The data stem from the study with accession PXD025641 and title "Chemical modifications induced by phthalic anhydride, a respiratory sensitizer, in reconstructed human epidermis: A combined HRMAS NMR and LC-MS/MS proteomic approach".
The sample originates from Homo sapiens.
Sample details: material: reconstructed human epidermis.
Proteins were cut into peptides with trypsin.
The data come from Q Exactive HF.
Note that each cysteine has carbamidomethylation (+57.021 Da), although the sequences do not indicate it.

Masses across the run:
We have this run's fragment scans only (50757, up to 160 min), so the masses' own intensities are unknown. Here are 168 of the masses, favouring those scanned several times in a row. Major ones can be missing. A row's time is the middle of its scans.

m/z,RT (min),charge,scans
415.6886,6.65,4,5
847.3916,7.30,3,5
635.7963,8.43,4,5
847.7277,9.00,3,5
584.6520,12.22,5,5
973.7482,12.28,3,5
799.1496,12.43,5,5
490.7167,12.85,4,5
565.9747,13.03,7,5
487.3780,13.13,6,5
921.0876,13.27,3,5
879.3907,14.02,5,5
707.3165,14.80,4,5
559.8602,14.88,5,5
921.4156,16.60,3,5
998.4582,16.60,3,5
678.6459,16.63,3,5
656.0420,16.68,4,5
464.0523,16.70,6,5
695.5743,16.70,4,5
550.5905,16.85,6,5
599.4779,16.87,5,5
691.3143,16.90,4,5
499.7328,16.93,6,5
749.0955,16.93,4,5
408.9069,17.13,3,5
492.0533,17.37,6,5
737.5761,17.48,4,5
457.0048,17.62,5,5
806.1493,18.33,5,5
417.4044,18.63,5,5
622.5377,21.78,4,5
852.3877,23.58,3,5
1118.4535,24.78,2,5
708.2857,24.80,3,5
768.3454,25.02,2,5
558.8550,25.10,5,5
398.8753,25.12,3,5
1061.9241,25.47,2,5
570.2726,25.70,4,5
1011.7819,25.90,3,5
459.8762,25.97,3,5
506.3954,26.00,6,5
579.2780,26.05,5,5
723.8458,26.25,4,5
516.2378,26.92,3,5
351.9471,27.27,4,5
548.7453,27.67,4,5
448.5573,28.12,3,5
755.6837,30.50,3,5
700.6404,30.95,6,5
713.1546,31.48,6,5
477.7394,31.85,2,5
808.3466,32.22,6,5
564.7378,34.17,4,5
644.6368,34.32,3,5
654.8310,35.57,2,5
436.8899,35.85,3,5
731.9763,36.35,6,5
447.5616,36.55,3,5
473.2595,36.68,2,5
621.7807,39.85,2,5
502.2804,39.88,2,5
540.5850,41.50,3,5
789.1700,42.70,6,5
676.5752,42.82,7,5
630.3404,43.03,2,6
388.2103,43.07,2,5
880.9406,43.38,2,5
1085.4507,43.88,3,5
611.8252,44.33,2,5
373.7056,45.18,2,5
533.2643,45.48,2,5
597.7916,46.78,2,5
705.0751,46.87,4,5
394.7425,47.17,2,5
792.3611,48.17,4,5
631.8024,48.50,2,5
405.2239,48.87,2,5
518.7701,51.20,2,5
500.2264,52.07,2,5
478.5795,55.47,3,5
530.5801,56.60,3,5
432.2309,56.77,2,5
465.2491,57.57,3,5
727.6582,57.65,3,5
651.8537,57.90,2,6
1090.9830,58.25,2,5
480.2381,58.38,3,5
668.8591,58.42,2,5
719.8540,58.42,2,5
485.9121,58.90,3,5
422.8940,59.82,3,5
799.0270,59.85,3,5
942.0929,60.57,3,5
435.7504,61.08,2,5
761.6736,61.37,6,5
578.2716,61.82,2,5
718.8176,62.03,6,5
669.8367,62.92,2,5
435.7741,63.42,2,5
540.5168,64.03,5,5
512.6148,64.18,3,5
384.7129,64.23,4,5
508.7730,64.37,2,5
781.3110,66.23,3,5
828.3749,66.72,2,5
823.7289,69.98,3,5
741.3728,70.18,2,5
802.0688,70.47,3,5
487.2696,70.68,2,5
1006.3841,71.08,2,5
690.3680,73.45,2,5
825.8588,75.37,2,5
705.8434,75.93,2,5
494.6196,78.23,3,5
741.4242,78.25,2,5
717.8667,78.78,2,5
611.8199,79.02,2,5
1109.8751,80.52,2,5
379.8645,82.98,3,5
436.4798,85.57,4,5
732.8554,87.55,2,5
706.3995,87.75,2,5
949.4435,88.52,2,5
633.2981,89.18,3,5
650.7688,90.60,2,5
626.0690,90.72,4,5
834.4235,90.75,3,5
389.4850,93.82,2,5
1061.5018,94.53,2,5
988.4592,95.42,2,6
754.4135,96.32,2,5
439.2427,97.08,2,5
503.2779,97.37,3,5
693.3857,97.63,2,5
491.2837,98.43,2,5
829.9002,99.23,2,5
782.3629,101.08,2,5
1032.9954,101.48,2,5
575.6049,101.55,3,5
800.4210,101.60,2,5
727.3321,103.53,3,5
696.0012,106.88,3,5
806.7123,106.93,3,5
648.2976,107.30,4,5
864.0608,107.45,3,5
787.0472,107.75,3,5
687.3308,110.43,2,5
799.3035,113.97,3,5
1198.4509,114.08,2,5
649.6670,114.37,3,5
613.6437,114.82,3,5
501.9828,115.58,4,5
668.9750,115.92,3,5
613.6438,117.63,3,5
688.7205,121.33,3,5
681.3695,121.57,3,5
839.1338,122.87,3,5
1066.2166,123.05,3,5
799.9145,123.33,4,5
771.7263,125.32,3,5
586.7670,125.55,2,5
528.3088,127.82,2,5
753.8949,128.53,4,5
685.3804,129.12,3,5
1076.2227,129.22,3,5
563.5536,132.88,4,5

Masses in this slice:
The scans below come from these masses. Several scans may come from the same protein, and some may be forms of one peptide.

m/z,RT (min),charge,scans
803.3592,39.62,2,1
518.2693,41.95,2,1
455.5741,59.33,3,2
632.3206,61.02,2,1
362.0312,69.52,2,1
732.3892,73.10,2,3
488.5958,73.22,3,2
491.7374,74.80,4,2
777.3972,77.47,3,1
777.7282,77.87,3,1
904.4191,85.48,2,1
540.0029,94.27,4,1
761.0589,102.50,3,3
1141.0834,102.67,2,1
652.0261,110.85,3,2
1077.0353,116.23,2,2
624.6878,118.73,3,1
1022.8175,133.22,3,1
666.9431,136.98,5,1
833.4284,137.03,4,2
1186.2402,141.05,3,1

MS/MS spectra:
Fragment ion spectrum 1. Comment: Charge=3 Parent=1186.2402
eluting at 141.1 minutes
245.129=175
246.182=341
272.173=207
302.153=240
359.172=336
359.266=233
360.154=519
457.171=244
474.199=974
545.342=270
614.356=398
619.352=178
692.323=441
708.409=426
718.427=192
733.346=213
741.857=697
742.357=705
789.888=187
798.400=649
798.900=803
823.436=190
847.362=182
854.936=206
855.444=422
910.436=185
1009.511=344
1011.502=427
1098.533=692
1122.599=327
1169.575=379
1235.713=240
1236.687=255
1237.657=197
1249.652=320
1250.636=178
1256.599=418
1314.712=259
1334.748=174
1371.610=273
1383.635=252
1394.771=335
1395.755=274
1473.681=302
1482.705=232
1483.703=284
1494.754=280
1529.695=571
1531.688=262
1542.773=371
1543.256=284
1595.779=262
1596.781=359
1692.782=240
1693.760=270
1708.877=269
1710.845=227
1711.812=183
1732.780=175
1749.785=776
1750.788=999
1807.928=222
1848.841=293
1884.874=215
Possible peptides:
#1 DPFNPFELTNHAVLLVGYGTDSASGMDYWIVK: 0.99
Identified fragments:
245.129=175 "PF internal"
246.182=341 "y2"
272.173=207 "?"
302.153=240 "?"
359.172=336 "PFN internal"
359.266=233 "y3"
360.154=519 "b3"
457.171=244 "b4-NH3"
474.199=974 "b4"
545.342=270 "y4"
614.356=398 "?"
619.352=178 "?"
692.323=441 "b12^2"
708.409=426 "y5"
718.427=192 "?"
733.346=213 "b13-NH3^2"
741.857=697 "b13^2"
742.357=705 "b13^2 M+1"
789.888=187 "b14-NH3^2"
798.400=649 "b14^2"
798.900=803 "b14^2 M+1"
823.436=190 "y6"
847.362=182 "b7"
854.936=206 "b15^2"
855.444=422 "b15^2 M+1"
910.436=185 "?"
1009.511=344 "?"
1011.502=427 "y8"
1098.533=692 "y9"
1122.599=327 "?"
1169.575=379 "y10"
1235.713=240 "?"
1236.687=255 "?"
1237.657=197 "?"
1249.652=320 "?"
1250.636=178 "?"
1256.599=418 "y11"
1314.712=259 "?"
1334.748=174 "?"
1371.610=273 "y12"
1383.635=252 "b12"
1394.771=335 "?"
1395.755=274 "?"
1473.681=302 "?"
1482.705=232 "b13"
1483.703=284 "b13 M+1"
1494.754=280 "?"
1529.695=571 "y14"
1531.688=262 "?"
1542.773=371 "?"
1543.256=284 "?"
1595.779=262 "b14"
1596.781=359 "b14 M+1"
1692.782=240 "y15"
1693.760=270 "?"
1708.877=269 "b15"
1710.845=227 "?"
1711.812=183 "?"
1732.780=175 "?"
1749.785=776 "y16"
1750.788=999 "y16 M+1"
1807.928=222 "b16"
1848.841=293 "y17"
1884.874=215 "?"

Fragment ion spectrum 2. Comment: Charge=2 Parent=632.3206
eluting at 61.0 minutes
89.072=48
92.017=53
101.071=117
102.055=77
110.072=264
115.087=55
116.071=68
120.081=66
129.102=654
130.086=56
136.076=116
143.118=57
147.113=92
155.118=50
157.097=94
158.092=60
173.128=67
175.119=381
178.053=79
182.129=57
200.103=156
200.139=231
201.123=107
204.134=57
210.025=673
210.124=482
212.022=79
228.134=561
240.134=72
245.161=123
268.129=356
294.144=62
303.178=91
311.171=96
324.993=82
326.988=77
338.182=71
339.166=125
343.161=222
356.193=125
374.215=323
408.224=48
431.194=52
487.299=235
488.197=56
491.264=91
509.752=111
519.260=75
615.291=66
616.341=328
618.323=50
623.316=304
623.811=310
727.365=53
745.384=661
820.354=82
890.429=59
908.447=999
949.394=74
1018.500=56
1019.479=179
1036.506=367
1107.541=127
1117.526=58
Possible peptides:
#1 RAQYEEIAQR: 0.90
Identified fragments:
89.072=48 "?"
92.017=53 "?"
101.071=117 "imm. Q"
102.055=77 "imm. E"
110.072=264 "?"
115.087=55 "?"
116.071=68 "?"
120.081=66 "?"
129.102=654 "?"
130.086=56 "?"
136.076=116 "imm. Y"
143.118=57 "?"
147.113=92 "?"
155.118=50 "?"
157.097=94 "?"
158.092=60 "y1-NH3"
173.128=67 "?"
175.119=381 "y1"
178.053=79 "?"
182.129=57 "?"
200.103=156 "AQ internal"
200.139=231 "?"
201.123=107 "?"
204.134=57 "?"
210.025=673 "?"
210.124=482 "?"
212.022=79 "?"
228.134=561 "?"
240.134=72 "?"
245.161=123 "?"
268.129=356 "?"
294.144=62 "?"
303.178=91 "y2"
311.171=96 "?"
324.993=82 "?"
326.988=77 "?"
338.182=71 "?"
339.166=125 "?"
343.161=222 "?"
356.193=125 "?"
374.215=323 "y3"
408.224=48 "?"
431.194=52 "?"
487.299=235 "y4"
488.197=56 "?"
491.264=91 "?"
509.752=111 "y8-H2O^2"
519.260=75 "?"
615.291=66 "?"
616.341=328 "y5"
618.323=50 "?"
623.316=304 "precursor-H2O^2"
623.811=310 "precursor-NH3^2"
727.365=53 "?"
745.384=661 "y6"
820.354=82 "?"
890.429=59 "b7"
908.447=999 "y7"
949.394=74 "?"
1018.500=56 "y8-H2O"
1019.479=179 "y8-NH3"
1036.506=367 "y8"
1107.541=127 "y9"
1117.526=58 "?"

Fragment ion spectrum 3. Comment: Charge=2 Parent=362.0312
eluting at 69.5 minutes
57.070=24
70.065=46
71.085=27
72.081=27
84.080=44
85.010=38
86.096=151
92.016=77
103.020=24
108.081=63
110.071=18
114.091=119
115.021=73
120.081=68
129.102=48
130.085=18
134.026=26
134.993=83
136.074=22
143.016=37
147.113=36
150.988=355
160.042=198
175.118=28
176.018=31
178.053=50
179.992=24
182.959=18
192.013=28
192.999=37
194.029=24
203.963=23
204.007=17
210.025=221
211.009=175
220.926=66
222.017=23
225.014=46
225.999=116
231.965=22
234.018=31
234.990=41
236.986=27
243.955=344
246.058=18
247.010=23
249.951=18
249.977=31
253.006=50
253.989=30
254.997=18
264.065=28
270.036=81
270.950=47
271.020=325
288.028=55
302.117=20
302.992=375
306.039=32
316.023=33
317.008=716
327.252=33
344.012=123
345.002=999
Possible peptides: no peptide assigned

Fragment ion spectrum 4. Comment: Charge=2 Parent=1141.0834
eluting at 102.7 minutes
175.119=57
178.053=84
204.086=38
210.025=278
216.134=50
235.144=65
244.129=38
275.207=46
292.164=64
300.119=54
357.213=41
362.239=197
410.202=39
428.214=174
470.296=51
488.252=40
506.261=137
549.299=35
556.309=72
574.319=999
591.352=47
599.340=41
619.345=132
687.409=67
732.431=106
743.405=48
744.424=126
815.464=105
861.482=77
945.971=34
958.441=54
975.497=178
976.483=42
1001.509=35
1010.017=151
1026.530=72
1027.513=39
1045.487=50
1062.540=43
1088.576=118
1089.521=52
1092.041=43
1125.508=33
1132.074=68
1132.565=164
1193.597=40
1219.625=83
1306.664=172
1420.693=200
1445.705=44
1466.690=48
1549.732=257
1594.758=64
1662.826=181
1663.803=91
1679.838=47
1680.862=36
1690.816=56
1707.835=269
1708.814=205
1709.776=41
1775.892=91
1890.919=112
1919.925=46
Possible peptides:
#1 VYKDLLENSMLCAGIPDSKK: 0.99
Identified fragments:
175.119=57 "?"
178.053=84 "?"
204.086=38 "?"
210.025=278 "?"
216.134=50 "SK internal"
235.144=65 "a2"
244.129=38 "KD internal"
275.207=46 "y2"
292.164=64 "YK internal"
300.119=54 "PDS internal"
357.213=41 "KDL internal"
362.239=197 "y3"
410.202=39 "?"
428.214=174 "PDSK internal"
470.296=51 "KDLL internal"
488.252=40 "b4-H2O"
506.261=137 "b4"
549.299=35 "?"
556.309=72 "y5-H2O"
574.319=999 "y5"
591.352=47 "a5"
599.340=41 "?"
619.345=132 "b5"
687.409=67 "y6"
732.431=106 "b6"
743.405=48 "?"
744.424=126 "y7"
815.464=105 "y8"
861.482=77 "b7"
945.971=34 "y17^2"
958.441=54 "?"
975.497=178 "b8"
976.483=42 "?"
1001.509=35 "y18-NH3^2"
1010.017=151 "y18^2"
1026.530=72 "?"
1027.513=39 "?"
1045.487=50 "?"
1062.540=43 "b9"
1088.576=118 "y10"
1089.521=52 "?"
1092.041=43 "?"
1125.508=33 "?"
1132.074=68 "precursor-H2O^2"
1132.565=164 "precursor-NH3^2"
1193.597=40 "b10"
1219.625=83 "y11"
1306.664=172 "b11"
1420.693=200 "y13"
1445.705=44 "?"
1466.690=48 "b12"
1549.732=257 "y14"
1594.758=64 "b14"
1662.826=181 "y15"
1663.803=91 "?"
1679.838=47 "?"
1680.862=36 "?"
1690.816=56 "b15-NH3"
1707.835=269 "b15"
1708.814=205 "?"
1709.776=41 "?"
1775.892=91 "y16"
1890.919=112 "y17"
1919.925=46 "b17"

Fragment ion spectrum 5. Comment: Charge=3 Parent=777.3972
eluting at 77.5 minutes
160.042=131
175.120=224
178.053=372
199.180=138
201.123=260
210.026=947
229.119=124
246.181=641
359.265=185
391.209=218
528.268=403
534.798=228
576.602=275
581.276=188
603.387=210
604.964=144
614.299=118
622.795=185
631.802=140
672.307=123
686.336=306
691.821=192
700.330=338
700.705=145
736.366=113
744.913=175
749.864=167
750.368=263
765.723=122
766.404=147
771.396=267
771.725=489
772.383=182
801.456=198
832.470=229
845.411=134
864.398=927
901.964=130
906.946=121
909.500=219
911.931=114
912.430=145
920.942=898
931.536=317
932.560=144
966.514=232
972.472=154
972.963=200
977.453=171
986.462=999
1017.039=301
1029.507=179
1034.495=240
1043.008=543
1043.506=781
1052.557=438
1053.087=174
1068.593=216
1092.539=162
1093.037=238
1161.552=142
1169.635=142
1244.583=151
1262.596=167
Possible peptides:
#1 SFRHPGYSTQTHVNDLMLVK: 0.99
Identified fragments:
160.042=131 "?"
175.120=224 "?"
178.053=372 "?"
199.180=138 "?"
201.123=260 "DL-CO internal"
210.026=947 "?"
229.119=124 "DL internal"
246.181=641 "y2"
359.265=185 "y3"
391.209=218 "b3"
528.268=403 "b4"
534.798=228 "y9^2"
576.602=275 "?"
581.276=188 "b10^2"
603.387=210 "y5"
604.964=144 "?"
614.299=118 "?"
622.795=185 "b11-H2O^2"
631.802=140 "b11^2"
672.307=123 "?"
686.336=306 "?"
691.821=192 "b12-NH3^2"
700.330=338 "b12^2"
700.705=145 "?"
736.366=113 "?"
744.913=175 "?"
749.864=167 "b13^2"
750.368=263 "b13^2 M+1"
765.723=122 "?"
766.404=147 "?"
771.396=267 "precursor-H2O^3"
771.725=489 "precursor-NH3^3"
772.383=182 "?"
801.456=198 "?"
832.470=229 "y7"
845.411=134 "b7"
864.398=927 "b15^2"
901.964=130 "y16^2"
906.946=121 "?"
909.500=219 "?"
911.931=114 "b16-H2O^2"
912.430=145 "b16-NH3^2"
920.942=898 "b16^2"
931.536=317 "y8"
932.560=144 "?"
966.514=232 "?"
972.472=154 "?"
972.963=200 "?"
977.453=171 "b17-H2O^2"
986.462=999 "b17^2"
1017.039=301 "?"
1029.507=179 "?"
1034.495=240 "b18-NH3^2"
1043.008=543 "b18^2"
1043.506=781 "b18^2 M+1"
1052.557=438 "?"
1053.087=174 "?"
1068.593=216 "y9"
1092.539=162 "b19^2"
1093.037=238 "b19^2 M+1"
1161.552=142 "b10"
1169.635=142 "y10"
1244.583=151 "b11-H2O"
1262.596=167 "b11"

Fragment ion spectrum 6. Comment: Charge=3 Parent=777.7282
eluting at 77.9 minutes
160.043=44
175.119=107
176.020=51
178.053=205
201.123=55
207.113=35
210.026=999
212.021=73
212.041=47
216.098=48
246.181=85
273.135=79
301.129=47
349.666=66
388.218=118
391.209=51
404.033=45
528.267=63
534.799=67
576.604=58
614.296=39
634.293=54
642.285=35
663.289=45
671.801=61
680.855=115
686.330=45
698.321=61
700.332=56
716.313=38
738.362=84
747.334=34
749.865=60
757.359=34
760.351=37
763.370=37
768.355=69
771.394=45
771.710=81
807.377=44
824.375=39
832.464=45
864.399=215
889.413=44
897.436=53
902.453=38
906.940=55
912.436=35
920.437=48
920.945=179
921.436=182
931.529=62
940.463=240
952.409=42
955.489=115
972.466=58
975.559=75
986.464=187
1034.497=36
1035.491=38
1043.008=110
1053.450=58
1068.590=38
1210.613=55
Possible peptides:
#1 SFRHPGYSTQTHVNDLMLVK at M+1: 0.90
Identified fragments:
160.043=44 "?"
175.119=107 "?"
176.020=51 "?"
178.053=205 "?"
201.123=55 "?"
207.113=35 "a2"
210.026=999 "?"
212.021=73 "?"
212.041=47 "?"
216.098=48 "?"
246.181=85 "y2"
273.135=79 "?"
301.129=47 "?"
349.666=66 "?"
388.218=118 "?"
391.209=51 "b3"
404.033=45 "?"
528.267=63 "b4"
534.799=67 "y9^2"
576.604=58 "?"
614.296=39 "?"
634.293=54 "?"
642.285=35 "?"
663.289=45 "?"
671.801=61 "?"
680.855=115 "?"
686.330=45 "?"
698.321=61 "?"
700.332=56 "b12^2"
716.313=38 "?"
738.362=84 "?"
747.334=34 "?"
749.865=60 "b13^2"
757.359=34 "?"
760.351=37 "?"
763.370=37 "?"
768.355=69 "?"
771.394=45 "precursor-H2O^3"
771.710=81 "?"
807.377=44 "?"
824.375=39 "?"
832.464=45 "y7"
864.399=215 "b15^2"
889.413=44 "?"
897.436=53 "?"
902.453=38 "?"
906.940=55 "?"
912.436=35 "b16-NH3^2"
920.437=48 "?"
920.945=179 "b16^2"
921.436=182 "?"
931.529=62 "y8"
940.463=240 "?"
952.409=42 "?"
955.489=115 "?"
972.466=58 "?"
975.559=75 "?"
986.464=187 "b17^2"
1034.497=36 "b18-NH3^2"
1035.491=38 "?"
1043.008=110 "b18^2"
1053.450=58 "?"
1068.590=38 "y9"
1210.613=55 "?"

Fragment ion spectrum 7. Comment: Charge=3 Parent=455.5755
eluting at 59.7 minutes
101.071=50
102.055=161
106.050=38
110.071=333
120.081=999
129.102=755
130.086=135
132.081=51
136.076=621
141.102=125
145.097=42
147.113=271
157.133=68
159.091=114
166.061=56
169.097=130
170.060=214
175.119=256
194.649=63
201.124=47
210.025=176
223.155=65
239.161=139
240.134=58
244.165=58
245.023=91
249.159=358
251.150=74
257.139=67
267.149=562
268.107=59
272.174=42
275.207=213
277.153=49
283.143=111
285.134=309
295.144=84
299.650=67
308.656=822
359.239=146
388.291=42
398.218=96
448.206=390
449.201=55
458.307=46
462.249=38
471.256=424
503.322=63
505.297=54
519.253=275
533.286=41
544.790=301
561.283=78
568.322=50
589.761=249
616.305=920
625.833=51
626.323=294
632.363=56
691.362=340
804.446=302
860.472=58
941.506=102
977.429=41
Possible peptides:
#1 NDFKDIEDIKK: 0.99
Identified fragments:
101.071=50 "?"
102.055=161 "imm. E"
106.050=38 "?"
110.071=333 "?"
120.081=999 "imm. F"
129.102=755 "y1-H2O"
130.086=135 "y1-NH3"
132.081=51 "?"
136.076=621 "?"
141.102=125 "?"
145.097=42 "?"
147.113=271 "y1"
157.133=68 "?"
159.091=114 "?"
166.061=56 "?"
169.097=130 "?"
170.060=214 "?"
175.119=256 "?"
194.649=63 "y3^2"
201.124=47 "?"
210.025=176 "?"
223.155=65 "?"
239.161=139 "?"
240.134=58 "?"
244.165=58 "?"
245.023=91 "?"
249.159=358 "?"
251.150=74 "?"
257.139=67 "?"
267.149=562 "?"
268.107=59 "?"
272.174=42 "?"
275.207=213 "y2"
277.153=49 "?"
283.143=111 "?"
285.134=309 "?"
295.144=84 "?"
299.650=67 "?"
308.656=822 "?"
359.239=146 "?"
388.291=42 "y3"
398.218=96 "?"
448.206=390 "?"
449.201=55 "?"
458.307=46 "?"
462.249=38 "?"
471.256=424 "?"
503.322=63 "y4"
505.297=54 "?"
519.253=275 "?"
533.286=41 "?"
544.790=301 "?"
561.283=78 "?"
568.322=50 "y9^2"
589.761=249 "?"
616.305=920 "?"
625.833=51 "y10^2"
626.323=294 "?"
632.363=56 "y5"
691.362=340 "?"
804.446=302 "?"
860.472=58 "y7"
941.506=102 "?"
977.429=41 "b8"

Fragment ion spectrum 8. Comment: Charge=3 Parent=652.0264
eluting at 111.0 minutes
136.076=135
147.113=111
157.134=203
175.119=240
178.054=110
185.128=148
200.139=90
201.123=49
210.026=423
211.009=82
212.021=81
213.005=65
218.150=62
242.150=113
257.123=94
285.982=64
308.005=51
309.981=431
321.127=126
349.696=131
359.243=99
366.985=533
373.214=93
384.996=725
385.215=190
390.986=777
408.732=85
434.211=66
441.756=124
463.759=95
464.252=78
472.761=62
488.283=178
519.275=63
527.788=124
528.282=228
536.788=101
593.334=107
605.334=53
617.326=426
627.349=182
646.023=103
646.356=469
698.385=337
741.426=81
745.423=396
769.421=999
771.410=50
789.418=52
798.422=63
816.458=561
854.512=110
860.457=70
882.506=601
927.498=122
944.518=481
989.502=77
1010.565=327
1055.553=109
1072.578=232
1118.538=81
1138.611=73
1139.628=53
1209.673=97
Possible peptides:
#1 RVELEAALQQAKEELAR: 0.99
Identified fragments:
136.076=135 "?"
147.113=111 "?"
157.134=203 "AL-CO internal"
175.119=240 "y1"
178.054=110 "?"
185.128=148 "AL internal"
200.139=90 "AK internal"
201.123=49 "?"
210.026=423 "?"
211.009=82 "?"
212.021=81 "?"
213.005=65 "?"
218.150=62 "?"
242.150=113 "LQ internal"
257.123=94 "QQ internal"
285.982=64 "?"
308.005=51 "?"
309.981=431 "?"
321.127=126 "?"
349.696=131 "b6^2"
359.243=99 "y3"
366.985=533 "?"
373.214=93 "y6^2"
384.996=725 "?"
385.215=190 "?"
390.986=777 "?"
408.732=85 "y7^2"
434.211=66 "?"
441.756=124 "b8^2"
463.759=95 "y8-H2O^2"
464.252=78 "y8-NH3^2"
472.761=62 "y8^2"
488.283=178 "y4"
519.275=63 "?"
527.788=124 "y9-H2O^2"
528.282=228 "y9-NH3^2"
536.788=101 "y9^2"
593.334=107 "y10^2"
605.334=53 "b11^2"
617.326=426 "y5"
627.349=182 "b5"
646.023=103 "precursor-H2O^3"
646.356=469 "precursor-NH3^3"
698.385=337 "b6"
741.426=81 "a7"
745.423=396 "y6"
769.421=999 "b7"
771.410=50 "?"
789.418=52 "b14-H2O^2"
798.422=63 "b14^2"
816.458=561 "y7"
854.512=110 "a8"
860.457=70 "?"
882.506=601 "b8"
927.498=122 "y8-NH3"
944.518=481 "y8"
989.502=77 "?"
1010.565=327 "b9"
1055.553=109 "y9-NH3"
1072.578=232 "y9"
1118.538=81 "?"
1138.611=73 "?"
1139.628=53 "?"
1209.673=97 "?"

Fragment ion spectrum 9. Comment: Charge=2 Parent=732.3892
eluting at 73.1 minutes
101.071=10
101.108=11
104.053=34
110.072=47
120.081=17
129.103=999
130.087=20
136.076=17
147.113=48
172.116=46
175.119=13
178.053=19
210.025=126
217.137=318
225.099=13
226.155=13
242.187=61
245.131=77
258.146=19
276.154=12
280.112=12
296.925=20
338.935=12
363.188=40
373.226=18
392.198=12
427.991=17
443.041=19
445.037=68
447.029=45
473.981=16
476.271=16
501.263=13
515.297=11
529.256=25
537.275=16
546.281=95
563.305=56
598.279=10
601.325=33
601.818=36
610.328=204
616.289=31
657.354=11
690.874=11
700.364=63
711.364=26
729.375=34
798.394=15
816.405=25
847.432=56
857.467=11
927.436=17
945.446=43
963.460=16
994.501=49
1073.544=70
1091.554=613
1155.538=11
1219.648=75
Possible peptides:
#1 MIKPFFHSLSEK: 0.99
Identified fragments:
101.071=10 "?"
101.108=11 "imm. K"
104.053=34 "imm. M"
110.072=47 "imm. H"
120.081=17 "imm. F"
129.103=999 "y1-H2O"
130.087=20 "y1-NH3"
136.076=17 "?"
147.113=48 "y1"
172.116=46 "?"
175.119=13 "?"
178.053=19 "?"
210.025=126 "?"
217.137=318 "a2"
225.099=13 "HS internal"
226.155=13 "KP internal"
242.187=61 "IK internal"
245.131=77 "b2"
258.146=19 "y2-H2O"
276.154=12 "y2"
280.112=12 "?"
296.925=20 "?"
338.935=12 "?"
363.188=40 "y3"
373.226=18 "b3"
392.198=12 "PFF internal"
427.991=17 "?"
443.041=19 "?"
445.037=68 "?"
447.029=45 "?"
473.981=16 "?"
476.271=16 "y4"
501.263=13 "?"
515.297=11 "?"
529.256=25 "PFFH internal"
537.275=16 "y9-H2O^2"
546.281=95 "y9^2"
563.305=56 "y5"
598.279=10 "?"
601.325=33 "y10-H2O^2"
601.818=36 "y10-NH3^2"
610.328=204 "y10^2"
616.289=31 "PFFHS internal"
657.354=11 "?"
690.874=11 "?"
700.364=63 "y6"
711.364=26 "?"
729.375=34 "PFFHSL internal"
798.394=15 "?"
816.405=25 "?"
847.432=56 "y7"
857.467=11 "?"
927.436=17 "?"
945.446=43 "?"
963.460=16 "?"
994.501=49 "y8"
1073.544=70 "y9-H2O"
1091.554=613 "y9"
1155.538=11 "?"
1219.648=75 "y10"

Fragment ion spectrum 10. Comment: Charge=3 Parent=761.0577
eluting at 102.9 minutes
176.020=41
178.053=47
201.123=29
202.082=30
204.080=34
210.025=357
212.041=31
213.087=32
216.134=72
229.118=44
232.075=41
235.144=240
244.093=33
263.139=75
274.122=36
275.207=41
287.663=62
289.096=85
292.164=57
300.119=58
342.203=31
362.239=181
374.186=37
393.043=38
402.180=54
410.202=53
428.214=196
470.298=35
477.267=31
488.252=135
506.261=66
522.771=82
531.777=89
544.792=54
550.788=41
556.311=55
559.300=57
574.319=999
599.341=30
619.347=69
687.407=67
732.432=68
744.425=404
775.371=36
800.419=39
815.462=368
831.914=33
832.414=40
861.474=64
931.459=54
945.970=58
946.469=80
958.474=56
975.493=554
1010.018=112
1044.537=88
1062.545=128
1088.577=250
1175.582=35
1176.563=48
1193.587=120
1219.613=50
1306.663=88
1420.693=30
Same neutral mass as scan 4, in a different charge state and at about the same time. Shared peaks include scan 4's y6, y7, y8, y10, y11, y13, y17^2 and y18^2.
Possible peptides:
#1 VYKDLLENSMLCAGIPDSKK: 0.99
Identified fragments:
176.020=41 "?"
178.053=47 "?"
201.123=29 "DL-CO internal"
202.082=30 "NS internal"
204.080=34 "CA-CO internal"
210.025=357 "?"
212.041=31 "?"
213.087=32 "PD internal"
216.134=72 "SK internal"
229.118=44 "DL internal"
232.075=41 "CA internal"
235.144=240 "a2"
244.093=33 "EN internal"
263.139=75 "b2"
274.122=36 "LC internal"
275.207=41 "y2"
287.663=62 "y5^2"
289.096=85 "CAG internal"
292.164=57 "YK internal"
300.119=58 "PDS internal"
342.203=31 "DLL internal"
362.239=181 "y3"
374.186=37 "?"
393.043=38 "?"
402.180=54 "LCAG internal"
410.202=53 "?"
428.214=196 "PDSK internal"
470.298=35 "KDLL internal"
477.267=31 "y4"
488.252=135 "?"
506.261=66 "b4"
522.771=82 "b9-H2O^2"
531.777=89 "b9^2"
544.792=54 "y10^2"
550.788=41 "?"
556.311=55 "y5-H2O"
559.300=57 "?"
574.319=999 "y5"
599.341=30 "?"
619.347=69 "b5"
687.407=67 "y6"
732.432=68 "b6"
744.425=404 "y7"
775.371=36 "y14^2"
800.419=39 "?"
815.462=368 "y8"
831.914=33 "y15^2"
832.414=40 "y15^2 M+1"
861.474=64 "b7"
931.459=54 "?"
945.970=58 "y17^2"
946.469=80 "y17^2 M+1"
958.474=56 "?"
975.493=554 "y9"
1010.018=112 "y18^2"
1044.537=88 "b9-H2O"
1062.545=128 "b9"
1088.577=250 "y10"
1175.582=35 "b10-H2O"
1176.563=48 "b10-NH3"
1193.587=120 "b10"
1219.613=50 "y11"
1306.663=88 "b11"
1420.693=30 "y13"

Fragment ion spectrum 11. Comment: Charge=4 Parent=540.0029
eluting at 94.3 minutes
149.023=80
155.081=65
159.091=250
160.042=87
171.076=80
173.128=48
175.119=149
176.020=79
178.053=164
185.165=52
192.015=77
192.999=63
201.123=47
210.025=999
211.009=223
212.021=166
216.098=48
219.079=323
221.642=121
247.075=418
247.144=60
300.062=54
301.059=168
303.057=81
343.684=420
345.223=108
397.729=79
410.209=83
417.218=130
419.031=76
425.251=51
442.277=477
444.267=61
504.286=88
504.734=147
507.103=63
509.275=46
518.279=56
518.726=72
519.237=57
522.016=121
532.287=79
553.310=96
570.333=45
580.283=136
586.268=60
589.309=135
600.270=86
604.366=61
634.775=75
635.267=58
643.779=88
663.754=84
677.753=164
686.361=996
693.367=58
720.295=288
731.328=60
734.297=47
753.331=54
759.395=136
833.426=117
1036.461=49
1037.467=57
Possible peptides:
#1 SQHERDPWYSWDQPGLR: 0.99
Identified fragments:
149.023=80 "?"
155.081=65 "?"
159.091=250 "imm. W"
160.042=87 "?"
171.076=80 "?"
173.128=48 "?"
175.119=149 "y1"
176.020=79 "?"
178.053=164 "?"
185.165=52 "?"
192.015=77 "?"
192.999=63 "?"
201.123=47 "?"
210.025=999 "?"
211.009=223 "?"
212.021=166 "?"
216.098=48 "b2"
219.079=323 "?"
221.642=121 "y4^2"
247.075=418 "?"
247.144=60 "?"
300.062=54 "?"
301.059=168 "?"
303.057=81 "?"
343.684=420 "?"
345.223=108 "y3"
397.729=79 "?"
410.209=83 "?"
417.218=130 "?"
419.031=76 "?"
425.251=51 "y4-NH3"
442.277=477 "y4"
444.267=61 "?"
504.286=88 "?"
504.734=147 "?"
507.103=63 "?"
509.275=46 "?"
518.279=56 "?"
518.726=72 "b8^2"
519.237=57 "?"
522.016=121 "?"
532.287=79 "?"
553.310=96 "y5-NH3"
570.333=45 "y5"
580.283=136 "?"
586.268=60 "?"
589.309=135 "?"
600.270=86 "b9^2"
604.366=61 "?"
634.775=75 "b10-H2O^2"
635.267=58 "b10-NH3^2"
643.779=88 "b10^2"
663.754=84 "?"
677.753=164 "?"
686.361=996 "?"
693.367=58 "?"
720.295=288 "?"
731.328=60 "?"
734.297=47 "?"
753.331=54 "b6"
759.395=136 "?"
833.426=117 "?"
1036.461=49 "b8"
1037.467=57 "b8 M+1"

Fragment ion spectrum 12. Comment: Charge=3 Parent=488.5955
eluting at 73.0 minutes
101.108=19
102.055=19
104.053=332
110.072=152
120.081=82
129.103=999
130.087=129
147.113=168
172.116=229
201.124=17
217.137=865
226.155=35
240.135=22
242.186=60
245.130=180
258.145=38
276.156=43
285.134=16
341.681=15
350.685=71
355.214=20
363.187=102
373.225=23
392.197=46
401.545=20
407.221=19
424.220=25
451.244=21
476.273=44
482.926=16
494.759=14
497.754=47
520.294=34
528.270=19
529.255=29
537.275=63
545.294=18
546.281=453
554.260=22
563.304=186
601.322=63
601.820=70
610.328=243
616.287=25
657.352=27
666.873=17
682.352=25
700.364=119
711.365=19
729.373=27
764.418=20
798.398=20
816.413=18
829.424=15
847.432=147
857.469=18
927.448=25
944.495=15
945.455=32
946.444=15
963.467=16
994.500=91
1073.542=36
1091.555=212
Same neutral mass as scan 9, in a different charge state and at about the same time. Shared peaks include that scan's y4, y5, y6, y7, y8, y9, y9^2 and y10^2.
Possible peptides:
#1 MIKPFFHSLSEK: 0.99
Identified fragments:
101.108=19 "imm. K"
102.055=19 "imm. E"
104.053=332 "imm. M"
110.072=152 "imm. H"
120.081=82 "imm. F"
129.103=999 "y1-H2O"
130.087=129 "y1-NH3"
147.113=168 "y1"
172.116=229 "?"
201.124=17 "SL internal"
217.137=865 "a2"
226.155=35 "KP internal"
240.135=22 "?"
242.186=60 "IK internal"
245.130=180 "b2"
258.145=38 "y2-H2O"
276.156=43 "y2"
285.134=16 "FH internal"
341.681=15 "y6-H2O^2"
350.685=71 "y6^2"
355.214=20 "b3-H2O"
363.187=102 "y3"
373.225=23 "b3"
392.197=46 "PFF internal"
401.545=20 "?"
407.221=19 "y10^3"
424.220=25 "y7^2"
451.244=21 "b7^2"
476.273=44 "y4"
482.926=16 "precursor-NH3^3"
494.759=14 "b8^2"
497.754=47 "y8^2"
520.294=34 "KPFF internal"
528.270=19 "?"
529.255=29 "PFFH internal"
537.275=63 "y9-H2O^2"
545.294=18 "y5-H2O"
546.281=453 "y9^2"
554.260=22 "?"
563.304=186 "y5"
601.322=63 "y10-H2O^2"
601.820=70 "y10-NH3^2"
610.328=243 "y10^2"
616.287=25 "PFFHS internal"
657.352=27 "?"
666.873=17 "y11^2"
682.352=25 "y6-H2O"
700.364=119 "y6"
711.365=19 "?"
729.373=27 "PFFHSL internal"
764.418=20 "b6"
798.398=20 "?"
816.413=18 "?"
829.424=15 "y7-H2O"
847.432=147 "y7"
857.469=18 "?"
927.448=25 "?"
944.495=15 "?"
945.455=32 "?"
946.444=15 "?"
963.467=16 "?"
994.500=91 "y8"
1073.542=36 "y9-H2O"
1091.555=212 "y9"

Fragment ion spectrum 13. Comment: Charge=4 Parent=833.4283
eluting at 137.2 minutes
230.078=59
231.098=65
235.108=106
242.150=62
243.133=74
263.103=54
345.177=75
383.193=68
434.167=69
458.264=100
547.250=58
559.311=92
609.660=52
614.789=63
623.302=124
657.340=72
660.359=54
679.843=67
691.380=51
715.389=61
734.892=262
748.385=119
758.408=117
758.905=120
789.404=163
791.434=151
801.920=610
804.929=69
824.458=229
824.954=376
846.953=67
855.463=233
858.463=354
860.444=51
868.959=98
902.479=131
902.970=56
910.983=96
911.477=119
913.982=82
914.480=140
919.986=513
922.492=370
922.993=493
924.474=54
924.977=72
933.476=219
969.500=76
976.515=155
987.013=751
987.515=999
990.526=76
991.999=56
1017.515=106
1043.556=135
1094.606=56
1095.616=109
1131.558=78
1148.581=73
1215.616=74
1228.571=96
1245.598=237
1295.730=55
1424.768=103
Possible peptides:
#1 NLLESYHVPELIKDAHLLVESKNLDFQK plus a calcium ion in place of two protons (+37.947 Da), site not determined: 0.40
Identified fragments:
230.078=59 "?"
231.098=65 "?"
235.108=106 "?"
242.150=62 "?"
243.133=74 "?"
263.103=54 "?"
345.177=75 "?"
383.193=68 "?"
434.167=69 "?"
458.264=100 "?"
547.250=58 "?"
559.311=92 "?"
609.660=52 "?"
614.789=63 "y10-NH3^2"
623.302=124 "y10^2"
657.340=72 "?"
660.359=54 "?"
679.843=67 "y11^2"
691.380=51 "?"
715.389=61 "?"
734.892=262 "?"
748.385=119 "y25^4"
758.408=117 "?"
758.905=120 "?"
789.404=163 "?"
791.434=151 "?"
801.920=610 "?"
804.929=69 "y13^2"
824.458=229 "?"
824.954=376 "?"
846.953=67 "?"
855.463=233 "?"
858.463=354 "?"
860.444=51 "?"
868.959=98 "?"
902.479=131 "?"
902.970=56 "?"
910.983=96 "?"
911.477=119 "?"
913.982=82 "?"
914.480=140 "?"
919.986=513 "?"
922.492=370 "?"
922.993=493 "?"
924.474=54 "?"
924.977=72 "?"
933.476=219 "?"
969.500=76 "?"
976.515=155 "?"
987.013=751 "?"
987.515=999 "?"
990.526=76 "?"
991.999=56 "?"
1017.515=106 "?"
1043.556=135 "?"
1094.606=56 "?"
1095.616=109 "?"
1131.558=78 "?"
1148.581=73 "?"
1215.616=74 "?"
1228.571=96 "y10-NH3"
1245.598=237 "y10"
1295.730=55 "?"
1424.768=103 "?"

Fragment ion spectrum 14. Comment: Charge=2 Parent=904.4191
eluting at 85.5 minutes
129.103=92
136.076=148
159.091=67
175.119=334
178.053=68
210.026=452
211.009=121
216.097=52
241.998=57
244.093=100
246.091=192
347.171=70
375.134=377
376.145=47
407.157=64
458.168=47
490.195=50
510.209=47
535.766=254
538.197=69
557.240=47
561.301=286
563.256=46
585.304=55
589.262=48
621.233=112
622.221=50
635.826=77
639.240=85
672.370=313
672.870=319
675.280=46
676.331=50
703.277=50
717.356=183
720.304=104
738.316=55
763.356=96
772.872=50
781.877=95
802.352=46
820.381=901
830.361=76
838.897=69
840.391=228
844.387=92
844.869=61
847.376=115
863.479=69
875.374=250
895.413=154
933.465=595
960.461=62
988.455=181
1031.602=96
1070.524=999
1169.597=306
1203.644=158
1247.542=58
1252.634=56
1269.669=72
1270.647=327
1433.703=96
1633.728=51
Possible peptides:
#1 MNEYTVHLGSDTLGDR: 0.99
Identified fragments:
129.103=92 "?"
136.076=148 "imm. Y"
159.091=67 "?"
175.119=334 "y1"
178.053=68 "?"
210.026=452 "?"
211.009=121 "?"
216.097=52 "NE-CO internal"
241.998=57 "?"
244.093=100 "NE internal"
246.091=192 "b2"
347.171=70 "y3"
375.134=377 "b3"
376.145=47 "?"
407.157=64 "NEY internal"
458.168=47 "?"
490.195=50 "?"
510.209=47 "?"
535.766=254 "y10^2"
538.197=69 "b4"
557.240=47 "?"
561.301=286 "y5"
563.256=46 "?"
585.304=55 "y11^2"
589.262=48 "?"
621.233=112 "b5-H2O"
622.221=50 "b5-NH3"
635.826=77 "y12^2"
639.240=85 "b5"
672.370=313 "?"
672.870=319 "?"
675.280=46 "?"
676.331=50 "y6"
703.277=50 "?"
717.356=183 "y13^2"
720.304=104 "b6-H2O"
738.316=55 "b6"
763.356=96 "y7"
772.872=50 "y14-H2O^2"
781.877=95 "y14^2"
802.352=46 "?"
820.381=901 "y8"
830.361=76 "?"
838.897=69 "y15^2"
840.391=228 "?"
844.387=92 "?"
844.869=61 "?"
847.376=115 "a7"
863.479=69 "?"
875.374=250 "b7"
895.413=154 "precursor-H2O^2"
933.465=595 "y9"
960.461=62 "a8"
988.455=181 "b8"
1031.602=96 "?"
1070.524=999 "y10"
1169.597=306 "y11"
1203.644=158 "?"
1247.542=58 "b11"
1252.634=56 "y12-H2O"
1269.669=72 "?"
1270.647=327 "y12"
1433.703=96 "y13"
1633.728=51 "b15"

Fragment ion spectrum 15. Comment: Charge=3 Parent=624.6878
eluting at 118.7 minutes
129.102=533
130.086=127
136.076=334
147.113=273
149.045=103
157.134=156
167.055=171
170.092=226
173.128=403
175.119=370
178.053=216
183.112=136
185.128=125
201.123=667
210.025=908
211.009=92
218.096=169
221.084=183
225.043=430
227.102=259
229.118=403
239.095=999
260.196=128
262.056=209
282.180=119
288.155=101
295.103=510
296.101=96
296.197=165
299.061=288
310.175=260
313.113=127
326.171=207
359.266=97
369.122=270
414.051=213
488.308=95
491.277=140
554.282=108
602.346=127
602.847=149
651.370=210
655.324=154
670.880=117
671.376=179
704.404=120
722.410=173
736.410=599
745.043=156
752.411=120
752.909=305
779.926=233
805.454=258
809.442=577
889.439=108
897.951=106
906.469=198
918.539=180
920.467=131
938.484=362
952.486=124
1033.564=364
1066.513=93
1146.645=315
Possible peptides:
#1 LSLSPEVLDLTSNSLKR: 0.99
Identified fragments:
129.102=533 "?"
130.086=127 "?"
136.076=334 "?"
147.113=273 "?"
149.045=103 "?"
157.134=156 "?"
167.055=171 "?"
170.092=226 "?"
173.128=403 "a2"
175.119=370 "y1"
178.053=216 "?"
183.112=136 "b2-H2O"
185.128=125 "?"
201.123=667 "b2"
210.025=908 "?"
211.009=92 "?"
218.096=169 "?"
221.084=183 "?"
225.043=430 "?"
227.102=259 "?"
229.118=403 "?"
239.095=999 "?"
260.196=128 "?"
262.056=209 "?"
282.180=119 "?"
288.155=101 "SLS internal"
295.103=510 "?"
296.101=96 "?"
296.197=165 "b3-H2O"
299.061=288 "?"
310.175=260 "?"
313.113=127 "?"
326.171=207 "PEV internal"
359.266=97 "?"
369.122=270 "?"
414.051=213 "?"
488.308=95 "?"
491.277=140 "?"
554.282=108 "PEVLD internal"
602.346=127 "?"
602.847=149 "?"
651.370=210 "?"
655.324=154 "?"
670.880=117 "?"
671.376=179 "?"
704.404=120 "y6"
722.410=173 "?"
736.410=599 "y13^2"
745.043=156 "?"
752.411=120 "?"
752.909=305 "?"
779.926=233 "y14^2"
805.454=258 "y7"
809.442=577 "?"
889.439=108 "?"
897.951=106 "?"
906.469=198 "?"
918.539=180 "y8"
920.467=131 "?"
938.484=362 "?"
952.486=124 "?"
1033.564=364 "y9"
1066.513=93 "?"
1146.645=315 "y10"

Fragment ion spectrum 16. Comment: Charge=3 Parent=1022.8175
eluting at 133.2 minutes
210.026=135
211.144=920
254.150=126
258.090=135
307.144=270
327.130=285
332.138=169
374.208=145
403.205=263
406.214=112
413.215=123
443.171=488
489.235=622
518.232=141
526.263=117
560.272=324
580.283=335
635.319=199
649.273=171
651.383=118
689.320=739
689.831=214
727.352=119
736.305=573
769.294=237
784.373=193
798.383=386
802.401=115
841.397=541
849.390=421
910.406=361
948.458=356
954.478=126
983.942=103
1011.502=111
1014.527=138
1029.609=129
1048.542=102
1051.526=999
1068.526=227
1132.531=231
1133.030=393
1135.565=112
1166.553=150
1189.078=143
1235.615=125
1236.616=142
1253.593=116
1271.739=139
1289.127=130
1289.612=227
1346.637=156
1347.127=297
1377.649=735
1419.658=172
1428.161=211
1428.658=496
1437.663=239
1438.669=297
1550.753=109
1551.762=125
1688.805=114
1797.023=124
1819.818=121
Possible peptides:
#1 GTLQGLVSWGTFPCGQPNDPGVYTQVCK: 0.90
Identified fragments:
210.026=135 "?"
211.144=920 "?"
254.150=126 "b3-H2O"
258.090=135 "?"
307.144=270 "y2"
327.130=285 "PND internal"
332.138=169 "?"
374.208=145 "?"
403.205=263 "?"
406.214=112 "y3"
413.215=123 "?"
443.171=488 "PCGQ internal"
489.235=622 "?"
518.232=141 "?"
526.263=117 "y9^2"
560.272=324 "?"
580.283=335 "?"
635.319=199 "y5"
649.273=171 "?"
651.383=118 "b7-H2O"
689.320=739 "y12^2"
689.831=214 "?"
727.352=119 "?"
736.305=573 "?"
769.294=237 "?"
784.373=193 "?"
798.383=386 "y6"
802.401=115 "?"
841.397=541 "?"
849.390=421 "?"
910.406=361 "y16^2"
948.458=356 "?"
954.478=126 "y8"
983.942=103 "y17^2"
1011.502=111 "?"
1014.527=138 "?"
1029.609=129 "?"
1048.542=102 "?"
1051.526=999 "y9"
1068.526=227 "?"
1132.531=231 "?"
1133.030=393 "?"
1135.565=112 "?"
1166.553=150 "y10"
1189.078=143 "?"
1235.615=125 "?"
1236.616=142 "?"
1253.593=116 "?"
1271.739=139 "?"
1289.127=130 "?"
1289.612=227 "?"
1346.637=156 "?"
1347.127=297 "?"
1377.649=735 "y12"
1419.658=172 "?"
1428.161=211 "?"
1428.658=496 "?"
1437.663=239 "?"
1438.669=297 "?"
1550.753=109 "?"
1551.762=125 "?"
1688.805=114 "?"
1797.023=124 "?"
1819.818=121 "y16"

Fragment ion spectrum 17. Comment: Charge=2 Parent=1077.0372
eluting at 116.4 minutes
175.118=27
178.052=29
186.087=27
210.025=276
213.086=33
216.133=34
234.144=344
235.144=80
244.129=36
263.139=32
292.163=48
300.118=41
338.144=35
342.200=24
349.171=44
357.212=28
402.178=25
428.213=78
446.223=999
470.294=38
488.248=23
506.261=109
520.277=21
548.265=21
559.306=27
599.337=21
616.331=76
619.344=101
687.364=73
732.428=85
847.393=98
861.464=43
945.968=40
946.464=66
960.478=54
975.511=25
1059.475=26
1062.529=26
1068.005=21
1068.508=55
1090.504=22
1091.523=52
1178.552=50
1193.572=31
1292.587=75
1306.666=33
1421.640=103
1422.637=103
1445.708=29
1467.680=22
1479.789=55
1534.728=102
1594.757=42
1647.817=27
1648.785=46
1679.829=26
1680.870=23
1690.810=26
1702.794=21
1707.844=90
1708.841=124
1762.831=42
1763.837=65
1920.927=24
Against scan 10, this peptide measures about 128.09 Da lighter. Shared peaks include scan 10's b2, b4, b5, b6, b7 and b11. Moved by the same mass: that scan's y3 to 234.144 (y2 here), y4 to 349.171 (y3 here), y5 to 446.223 (y4 here), y6 to 559.306 (y5 here), y7 to 616.331 (y6 here).
Possible peptides:
#1 VYKDLLENSMLCAGIPDSK: 0.99
Identified fragments:
175.118=27 "?"
178.052=29 "?"
186.087=27 "?"
210.025=276 "?"
213.086=33 "PD internal"
216.133=34 "y2-H2O"
234.144=344 "y2"
235.144=80 "a2"
244.129=36 "KD internal"
263.139=32 "b2"
292.163=48 "YK internal"
300.118=41 "PDS internal"
338.144=35 "?"
342.200=24 "DLL internal"
349.171=44 "y3"
357.212=28 "KDL internal"
402.178=25 "LCAG internal"
428.213=78 "y4-H2O"
446.223=999 "y4"
470.294=38 "KDLL internal"
488.248=23 "b4-H2O"
506.261=109 "b4"
520.277=21 "YKDL internal"
548.265=21 "?"
559.306=27 "y5"
599.337=21 "?"
616.331=76 "y6"
619.344=101 "b5"
687.364=73 "y7"
732.428=85 "b6"
847.393=98 "y8"
861.464=43 "b7"
945.968=40 "y17^2"
946.464=66 "y17^2 M+1"
960.478=54 "y9"
975.511=25 "b8"
1059.475=26 "?"
1062.529=26 "?"
1068.005=21 "?"
1068.508=55 "precursor-NH3^2"
1090.504=22 "?"
1091.523=52 "y10"
1178.552=50 "y11"
1193.572=31 "?"
1292.587=75 "y12"
1306.666=33 "b11"
1421.640=103 "y13"
1422.637=103 "y13 M+1"
1445.708=29 "?"
1467.680=22 "?"
1479.789=55 "?"
1534.728=102 "y14"
1594.757=42 "b14"
1647.817=27 "y15"
1648.785=46 "?"
1679.829=26 "?"
1680.870=23 "?"
1690.810=26 "b15-NH3"
1702.794=21 "?"
1707.844=90 "b15"
1708.841=124 "b15 M+1"
1762.831=42 "y16"
1763.837=65 "y16 M+1"
1920.927=24 "?"

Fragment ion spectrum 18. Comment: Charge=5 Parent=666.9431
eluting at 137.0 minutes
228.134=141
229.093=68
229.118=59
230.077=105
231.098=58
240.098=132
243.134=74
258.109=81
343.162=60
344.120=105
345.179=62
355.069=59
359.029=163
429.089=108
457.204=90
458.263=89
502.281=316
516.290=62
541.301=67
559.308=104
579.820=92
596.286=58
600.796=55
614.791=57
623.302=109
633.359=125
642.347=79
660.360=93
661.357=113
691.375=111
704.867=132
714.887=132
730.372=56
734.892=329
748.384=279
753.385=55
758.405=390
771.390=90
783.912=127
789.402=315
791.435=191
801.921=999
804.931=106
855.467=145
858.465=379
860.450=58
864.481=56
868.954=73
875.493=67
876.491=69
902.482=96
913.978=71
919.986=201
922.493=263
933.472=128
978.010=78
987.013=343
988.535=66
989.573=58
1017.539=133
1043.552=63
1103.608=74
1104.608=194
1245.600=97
Possible peptides: no peptide assigned

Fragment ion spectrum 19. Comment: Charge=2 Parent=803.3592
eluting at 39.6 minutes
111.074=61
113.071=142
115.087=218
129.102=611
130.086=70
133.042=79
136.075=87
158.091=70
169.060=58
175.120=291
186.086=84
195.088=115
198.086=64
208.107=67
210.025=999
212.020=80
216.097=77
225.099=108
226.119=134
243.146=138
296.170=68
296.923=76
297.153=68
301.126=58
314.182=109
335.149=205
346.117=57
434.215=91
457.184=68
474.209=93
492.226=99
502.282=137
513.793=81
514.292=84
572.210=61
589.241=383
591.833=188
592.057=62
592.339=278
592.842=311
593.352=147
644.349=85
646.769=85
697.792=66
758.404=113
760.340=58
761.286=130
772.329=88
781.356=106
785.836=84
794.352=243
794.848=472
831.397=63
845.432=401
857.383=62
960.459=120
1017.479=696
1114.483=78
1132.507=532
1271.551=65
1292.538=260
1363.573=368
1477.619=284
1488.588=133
Possible peptides:
#1 KNACN[Deamidated]GDSGGPLVCR: 0.99
Identified fragments:
111.074=61 "?"
113.071=142 "?"
115.087=218 "?"
129.102=611 "?"
130.086=70 "?"
133.042=79 "imm. C(cam)"
136.075=87 "?"
158.091=70 "y1-NH3"
169.060=58 "?"
175.120=291 "y1"
186.086=84 "NA internal"
195.088=115 "?"
198.086=64 "?"
208.107=67 "?"
210.025=999 "?"
212.020=80 "?"
216.097=77 "?"
225.099=108 "?"
226.119=134 "b2-NH3"
243.146=138 "b2"
296.170=68 "b3-H2O"
296.923=76 "?"
297.153=68 "b3-NH3"
301.126=58 "?"
314.182=109 "b3"
335.149=205 "y2"
346.117=57 "NAC internal"
434.215=91 "y3"
457.184=68 "b4-NH3"
474.209=93 "b4"
492.226=99 "?"
502.282=137 "?"
513.793=81 "?"
514.292=84 "?"
572.210=61 "b5-NH3"
589.241=383 "b5"
591.833=188 "?"
592.057=62 "?"
592.339=278 "?"
592.842=311 "?"
593.352=147 "?"
644.349=85 "y5"
646.769=85 "y12^2"
697.792=66 "?"
758.404=113 "y7"
760.340=58 "?"
761.286=130 "b7"
772.329=88 "?"
781.356=106 "?"
785.836=84 "?"
794.352=243 "precursor-H2O^2"
794.848=472 "precursor-NH3^2"
831.397=63 "?"
845.432=401 "y8"
857.383=62 "?"
960.459=120 "y9"
1017.479=696 "y10"
1114.483=78 "y11-H2O"
1132.507=532 "y11"
1271.551=65 "?"
1292.538=260 "y12"
1363.573=368 "y13"
1477.619=284 "y14"
1488.588=133 "?"

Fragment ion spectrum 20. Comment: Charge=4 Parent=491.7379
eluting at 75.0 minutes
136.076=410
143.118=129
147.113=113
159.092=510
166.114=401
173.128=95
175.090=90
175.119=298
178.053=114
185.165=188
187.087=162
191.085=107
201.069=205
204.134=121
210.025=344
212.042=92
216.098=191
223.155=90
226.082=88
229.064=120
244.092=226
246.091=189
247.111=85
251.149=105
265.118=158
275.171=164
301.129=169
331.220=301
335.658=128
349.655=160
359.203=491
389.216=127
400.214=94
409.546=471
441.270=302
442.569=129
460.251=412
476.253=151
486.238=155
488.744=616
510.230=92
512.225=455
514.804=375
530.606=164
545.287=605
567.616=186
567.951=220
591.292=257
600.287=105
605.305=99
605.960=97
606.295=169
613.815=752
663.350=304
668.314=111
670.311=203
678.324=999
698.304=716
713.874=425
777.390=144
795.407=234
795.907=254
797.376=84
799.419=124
Against scan 14, the neutral mass is about 156.10 Da heavier. The peaks in common include scan 14's b2 and y1. Moved by the same mass, divided by the ion's charge: that scan's y10^2 to 613.815 (y11^2 here), y11^2 to 663.350 (y12^2 here), y12^2 to 713.874 (y13^2 here), y13^2 to 795.407 (y14^2 here).
Possible peptides:
#1 MNEYTVHLGSDTLGDRR: 0.99
Identified fragments:
136.076=410 "imm. Y"
143.118=129 "?"
147.113=113 "?"
159.092=510 "?"
166.114=401 "y2^2"
173.128=95 "?"
175.090=90 "?"
175.119=298 "y1"
178.053=114 "?"
185.165=188 "?"
187.087=162 "?"
191.085=107 "?"
201.069=205 "?"
204.134=121 "?"
210.025=344 "?"
212.042=92 "?"
216.098=191 "NE-CO internal"
223.155=90 "HL-CO internal"
226.082=88 "NE-H2O internal"
229.064=120 "b2-NH3"
244.092=226 "NE internal"
246.091=189 "b2"
247.111=85 "?"
251.149=105 "HL internal"
265.118=158 "YT internal"
275.171=164 "?"
301.129=169 "?"
331.220=301 "y2"
335.658=128 "?"
349.655=160 "?"
359.203=491 "y6^2"
389.216=127 "?"
400.214=94 "?"
409.546=471 "y11^3"
441.270=302 "?"
442.569=129 "y12^3"
460.251=412 "?"
476.253=151 "y13^3"
486.238=155 "y4-NH3"
488.744=616 "y9^2"
510.230=92 "?"
512.225=455 "?"
514.804=375 "?"
530.606=164 "y14^3"
545.287=605 "y10^2"
567.616=186 "?"
567.951=220 "?"
591.292=257 "?"
600.287=105 "?"
605.305=99 "y11-NH3^2"
605.960=97 "?"
606.295=169 "?"
613.815=752 "y11^2"
663.350=304 "y12^2"
668.314=111 "?"
670.311=203 "?"
678.324=999 "?"
698.304=716 "?"
713.874=425 "y13^2"
777.390=144 "?"
795.407=234 "y14^2"
795.907=254 "y14^2 M+1"
797.376=84 "?"
799.419=124 "?"

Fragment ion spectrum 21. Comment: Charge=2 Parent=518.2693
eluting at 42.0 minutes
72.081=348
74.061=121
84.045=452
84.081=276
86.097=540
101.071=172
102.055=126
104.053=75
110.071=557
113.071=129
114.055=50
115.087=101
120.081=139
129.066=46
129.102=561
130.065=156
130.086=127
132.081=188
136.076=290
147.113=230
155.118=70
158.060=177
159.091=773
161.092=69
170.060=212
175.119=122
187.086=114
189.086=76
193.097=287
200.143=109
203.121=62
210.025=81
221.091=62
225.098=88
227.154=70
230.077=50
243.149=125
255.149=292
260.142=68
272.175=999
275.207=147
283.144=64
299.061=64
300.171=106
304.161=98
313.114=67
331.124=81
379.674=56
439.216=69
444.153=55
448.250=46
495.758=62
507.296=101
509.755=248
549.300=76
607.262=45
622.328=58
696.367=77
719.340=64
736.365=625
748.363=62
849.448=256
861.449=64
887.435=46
Possible peptides:
#1 WINDTMKK: 0.99
Identified fragments:
72.081=348 "?"
74.061=121 "imm. T"
84.045=452 "?"
84.081=276 "imm. K-NH3"
86.097=540 "imm. L/I"
101.071=172 "?"
102.055=126 "?"
104.053=75 "imm. M"
110.071=557 "?"
113.071=129 "?"
114.055=50 "?"
115.087=101 "?"
120.081=139 "?"
129.066=46 "?"
129.102=561 "y1-H2O"
130.065=156 "?"
130.086=127 "y1-NH3"
132.081=188 "?"
136.076=290 "?"
147.113=230 "y1"
155.118=70 "?"
158.060=177 "?"
159.091=773 "imm. W"
161.092=69 "?"
170.060=212 "?"
175.119=122 "?"
187.086=114 "?"
189.086=76 "?"
193.097=287 "?"
200.143=109 "?"
203.121=62 "?"
210.025=81 "?"
221.091=62 "?"
225.098=88 "?"
227.154=70 "?"
230.077=50 "?"
243.149=125 "?"
255.149=292 "?"
260.142=68 "?"
272.175=999 "a2"
275.207=147 "y2"
283.144=64 "?"
299.061=64 "?"
300.171=106 "b2"
304.161=98 "?"
313.114=67 "NDT-H2O internal"
331.124=81 "NDT internal"
379.674=56 "?"
439.216=69 "?"
444.153=55 "?"
448.250=46 "?"
495.758=62 "?"
507.296=101 "y4"
509.755=248 "precursor-NH3^2"
549.300=76 "?"
607.262=45 "?"
622.328=58 "y5"
696.367=77 "?"
719.340=64 "y6-NH3"
736.365=625 "y6"
748.363=62 "?"
849.448=256 "y7"
861.449=64 "?"
887.435=46 "?"

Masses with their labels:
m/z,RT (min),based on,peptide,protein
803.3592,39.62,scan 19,KNACN[Deamidated]GDSGGPLVCR,KLK7
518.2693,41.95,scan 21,WINDTMKK,KLK7
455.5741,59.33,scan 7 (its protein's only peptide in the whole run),NDFKDIEDIKK,GJB6 (rests on one peptide)
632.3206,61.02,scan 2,RAQYEEIAQR,KRT4 (or a close relative)
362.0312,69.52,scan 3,unassigned,-
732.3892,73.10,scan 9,MIKPFFHSLSEK,TXN
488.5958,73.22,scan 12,MIKPFFHSLSEK,TXN
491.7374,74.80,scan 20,MNEYTVHLGSDTLGDRR,KLK7
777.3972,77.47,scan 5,SFRHPGYSTQTHVNDLMLVK,KLK7
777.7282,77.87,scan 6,SFRHPGYSTQTHVNDLMLVK at M+1,KLK7
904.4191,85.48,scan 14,MNEYTVHLGSDTLGDR,KLK7
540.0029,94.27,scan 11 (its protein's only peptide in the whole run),SQHERDPWYSWDQPGLR,NDUFB8 (rests on one peptide)
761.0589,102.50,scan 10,VYKDLLENSMLCAGIPDSKK,KLK7
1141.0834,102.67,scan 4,VYKDLLENSMLCAGIPDSKK,KLK7
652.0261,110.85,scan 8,RVELEAALQQAKEELAR,KRT4 (or a close relative)
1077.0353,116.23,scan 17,VYKDLLENSMLCAGIPDSK,KLK7
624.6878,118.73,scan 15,LSLSPEVLDLTSNSLKR,LAMA3
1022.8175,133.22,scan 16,GTLQGLVSWGTFPCGQPNDPGVYTQVCK,KLK7
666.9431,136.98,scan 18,unassigned,-
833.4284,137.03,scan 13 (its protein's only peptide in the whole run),NLLESYHVPELIKDAHLLVESKNLDFQK with a calcium ion in place of two protons (+37.947 Da); the site is not settled (only a guess),"LRPPRC, if the peptide is right (rests on one peptide)"
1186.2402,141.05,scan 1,DPFNPFELTNHAVLLVGYGTDSASGMDYWIVK,CTSC

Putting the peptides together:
- Scans 2 and 8: 2 peptides of Keratin, type II cytoskeletal 4 (KRT4, P19013). These scans cover residues 312-321 and 401-417 of its 520 residues. 1 of the peptides could also come from a close relative.
- Scans 4, 5, 6, 10, 14, 16, 17, 19, 20 and 21: 8 peptides of Kallikrein-7 (KLK7, P49862). These scans cover residues 73-89, 98-117, 179-240 and 244-251 of its 253 residues.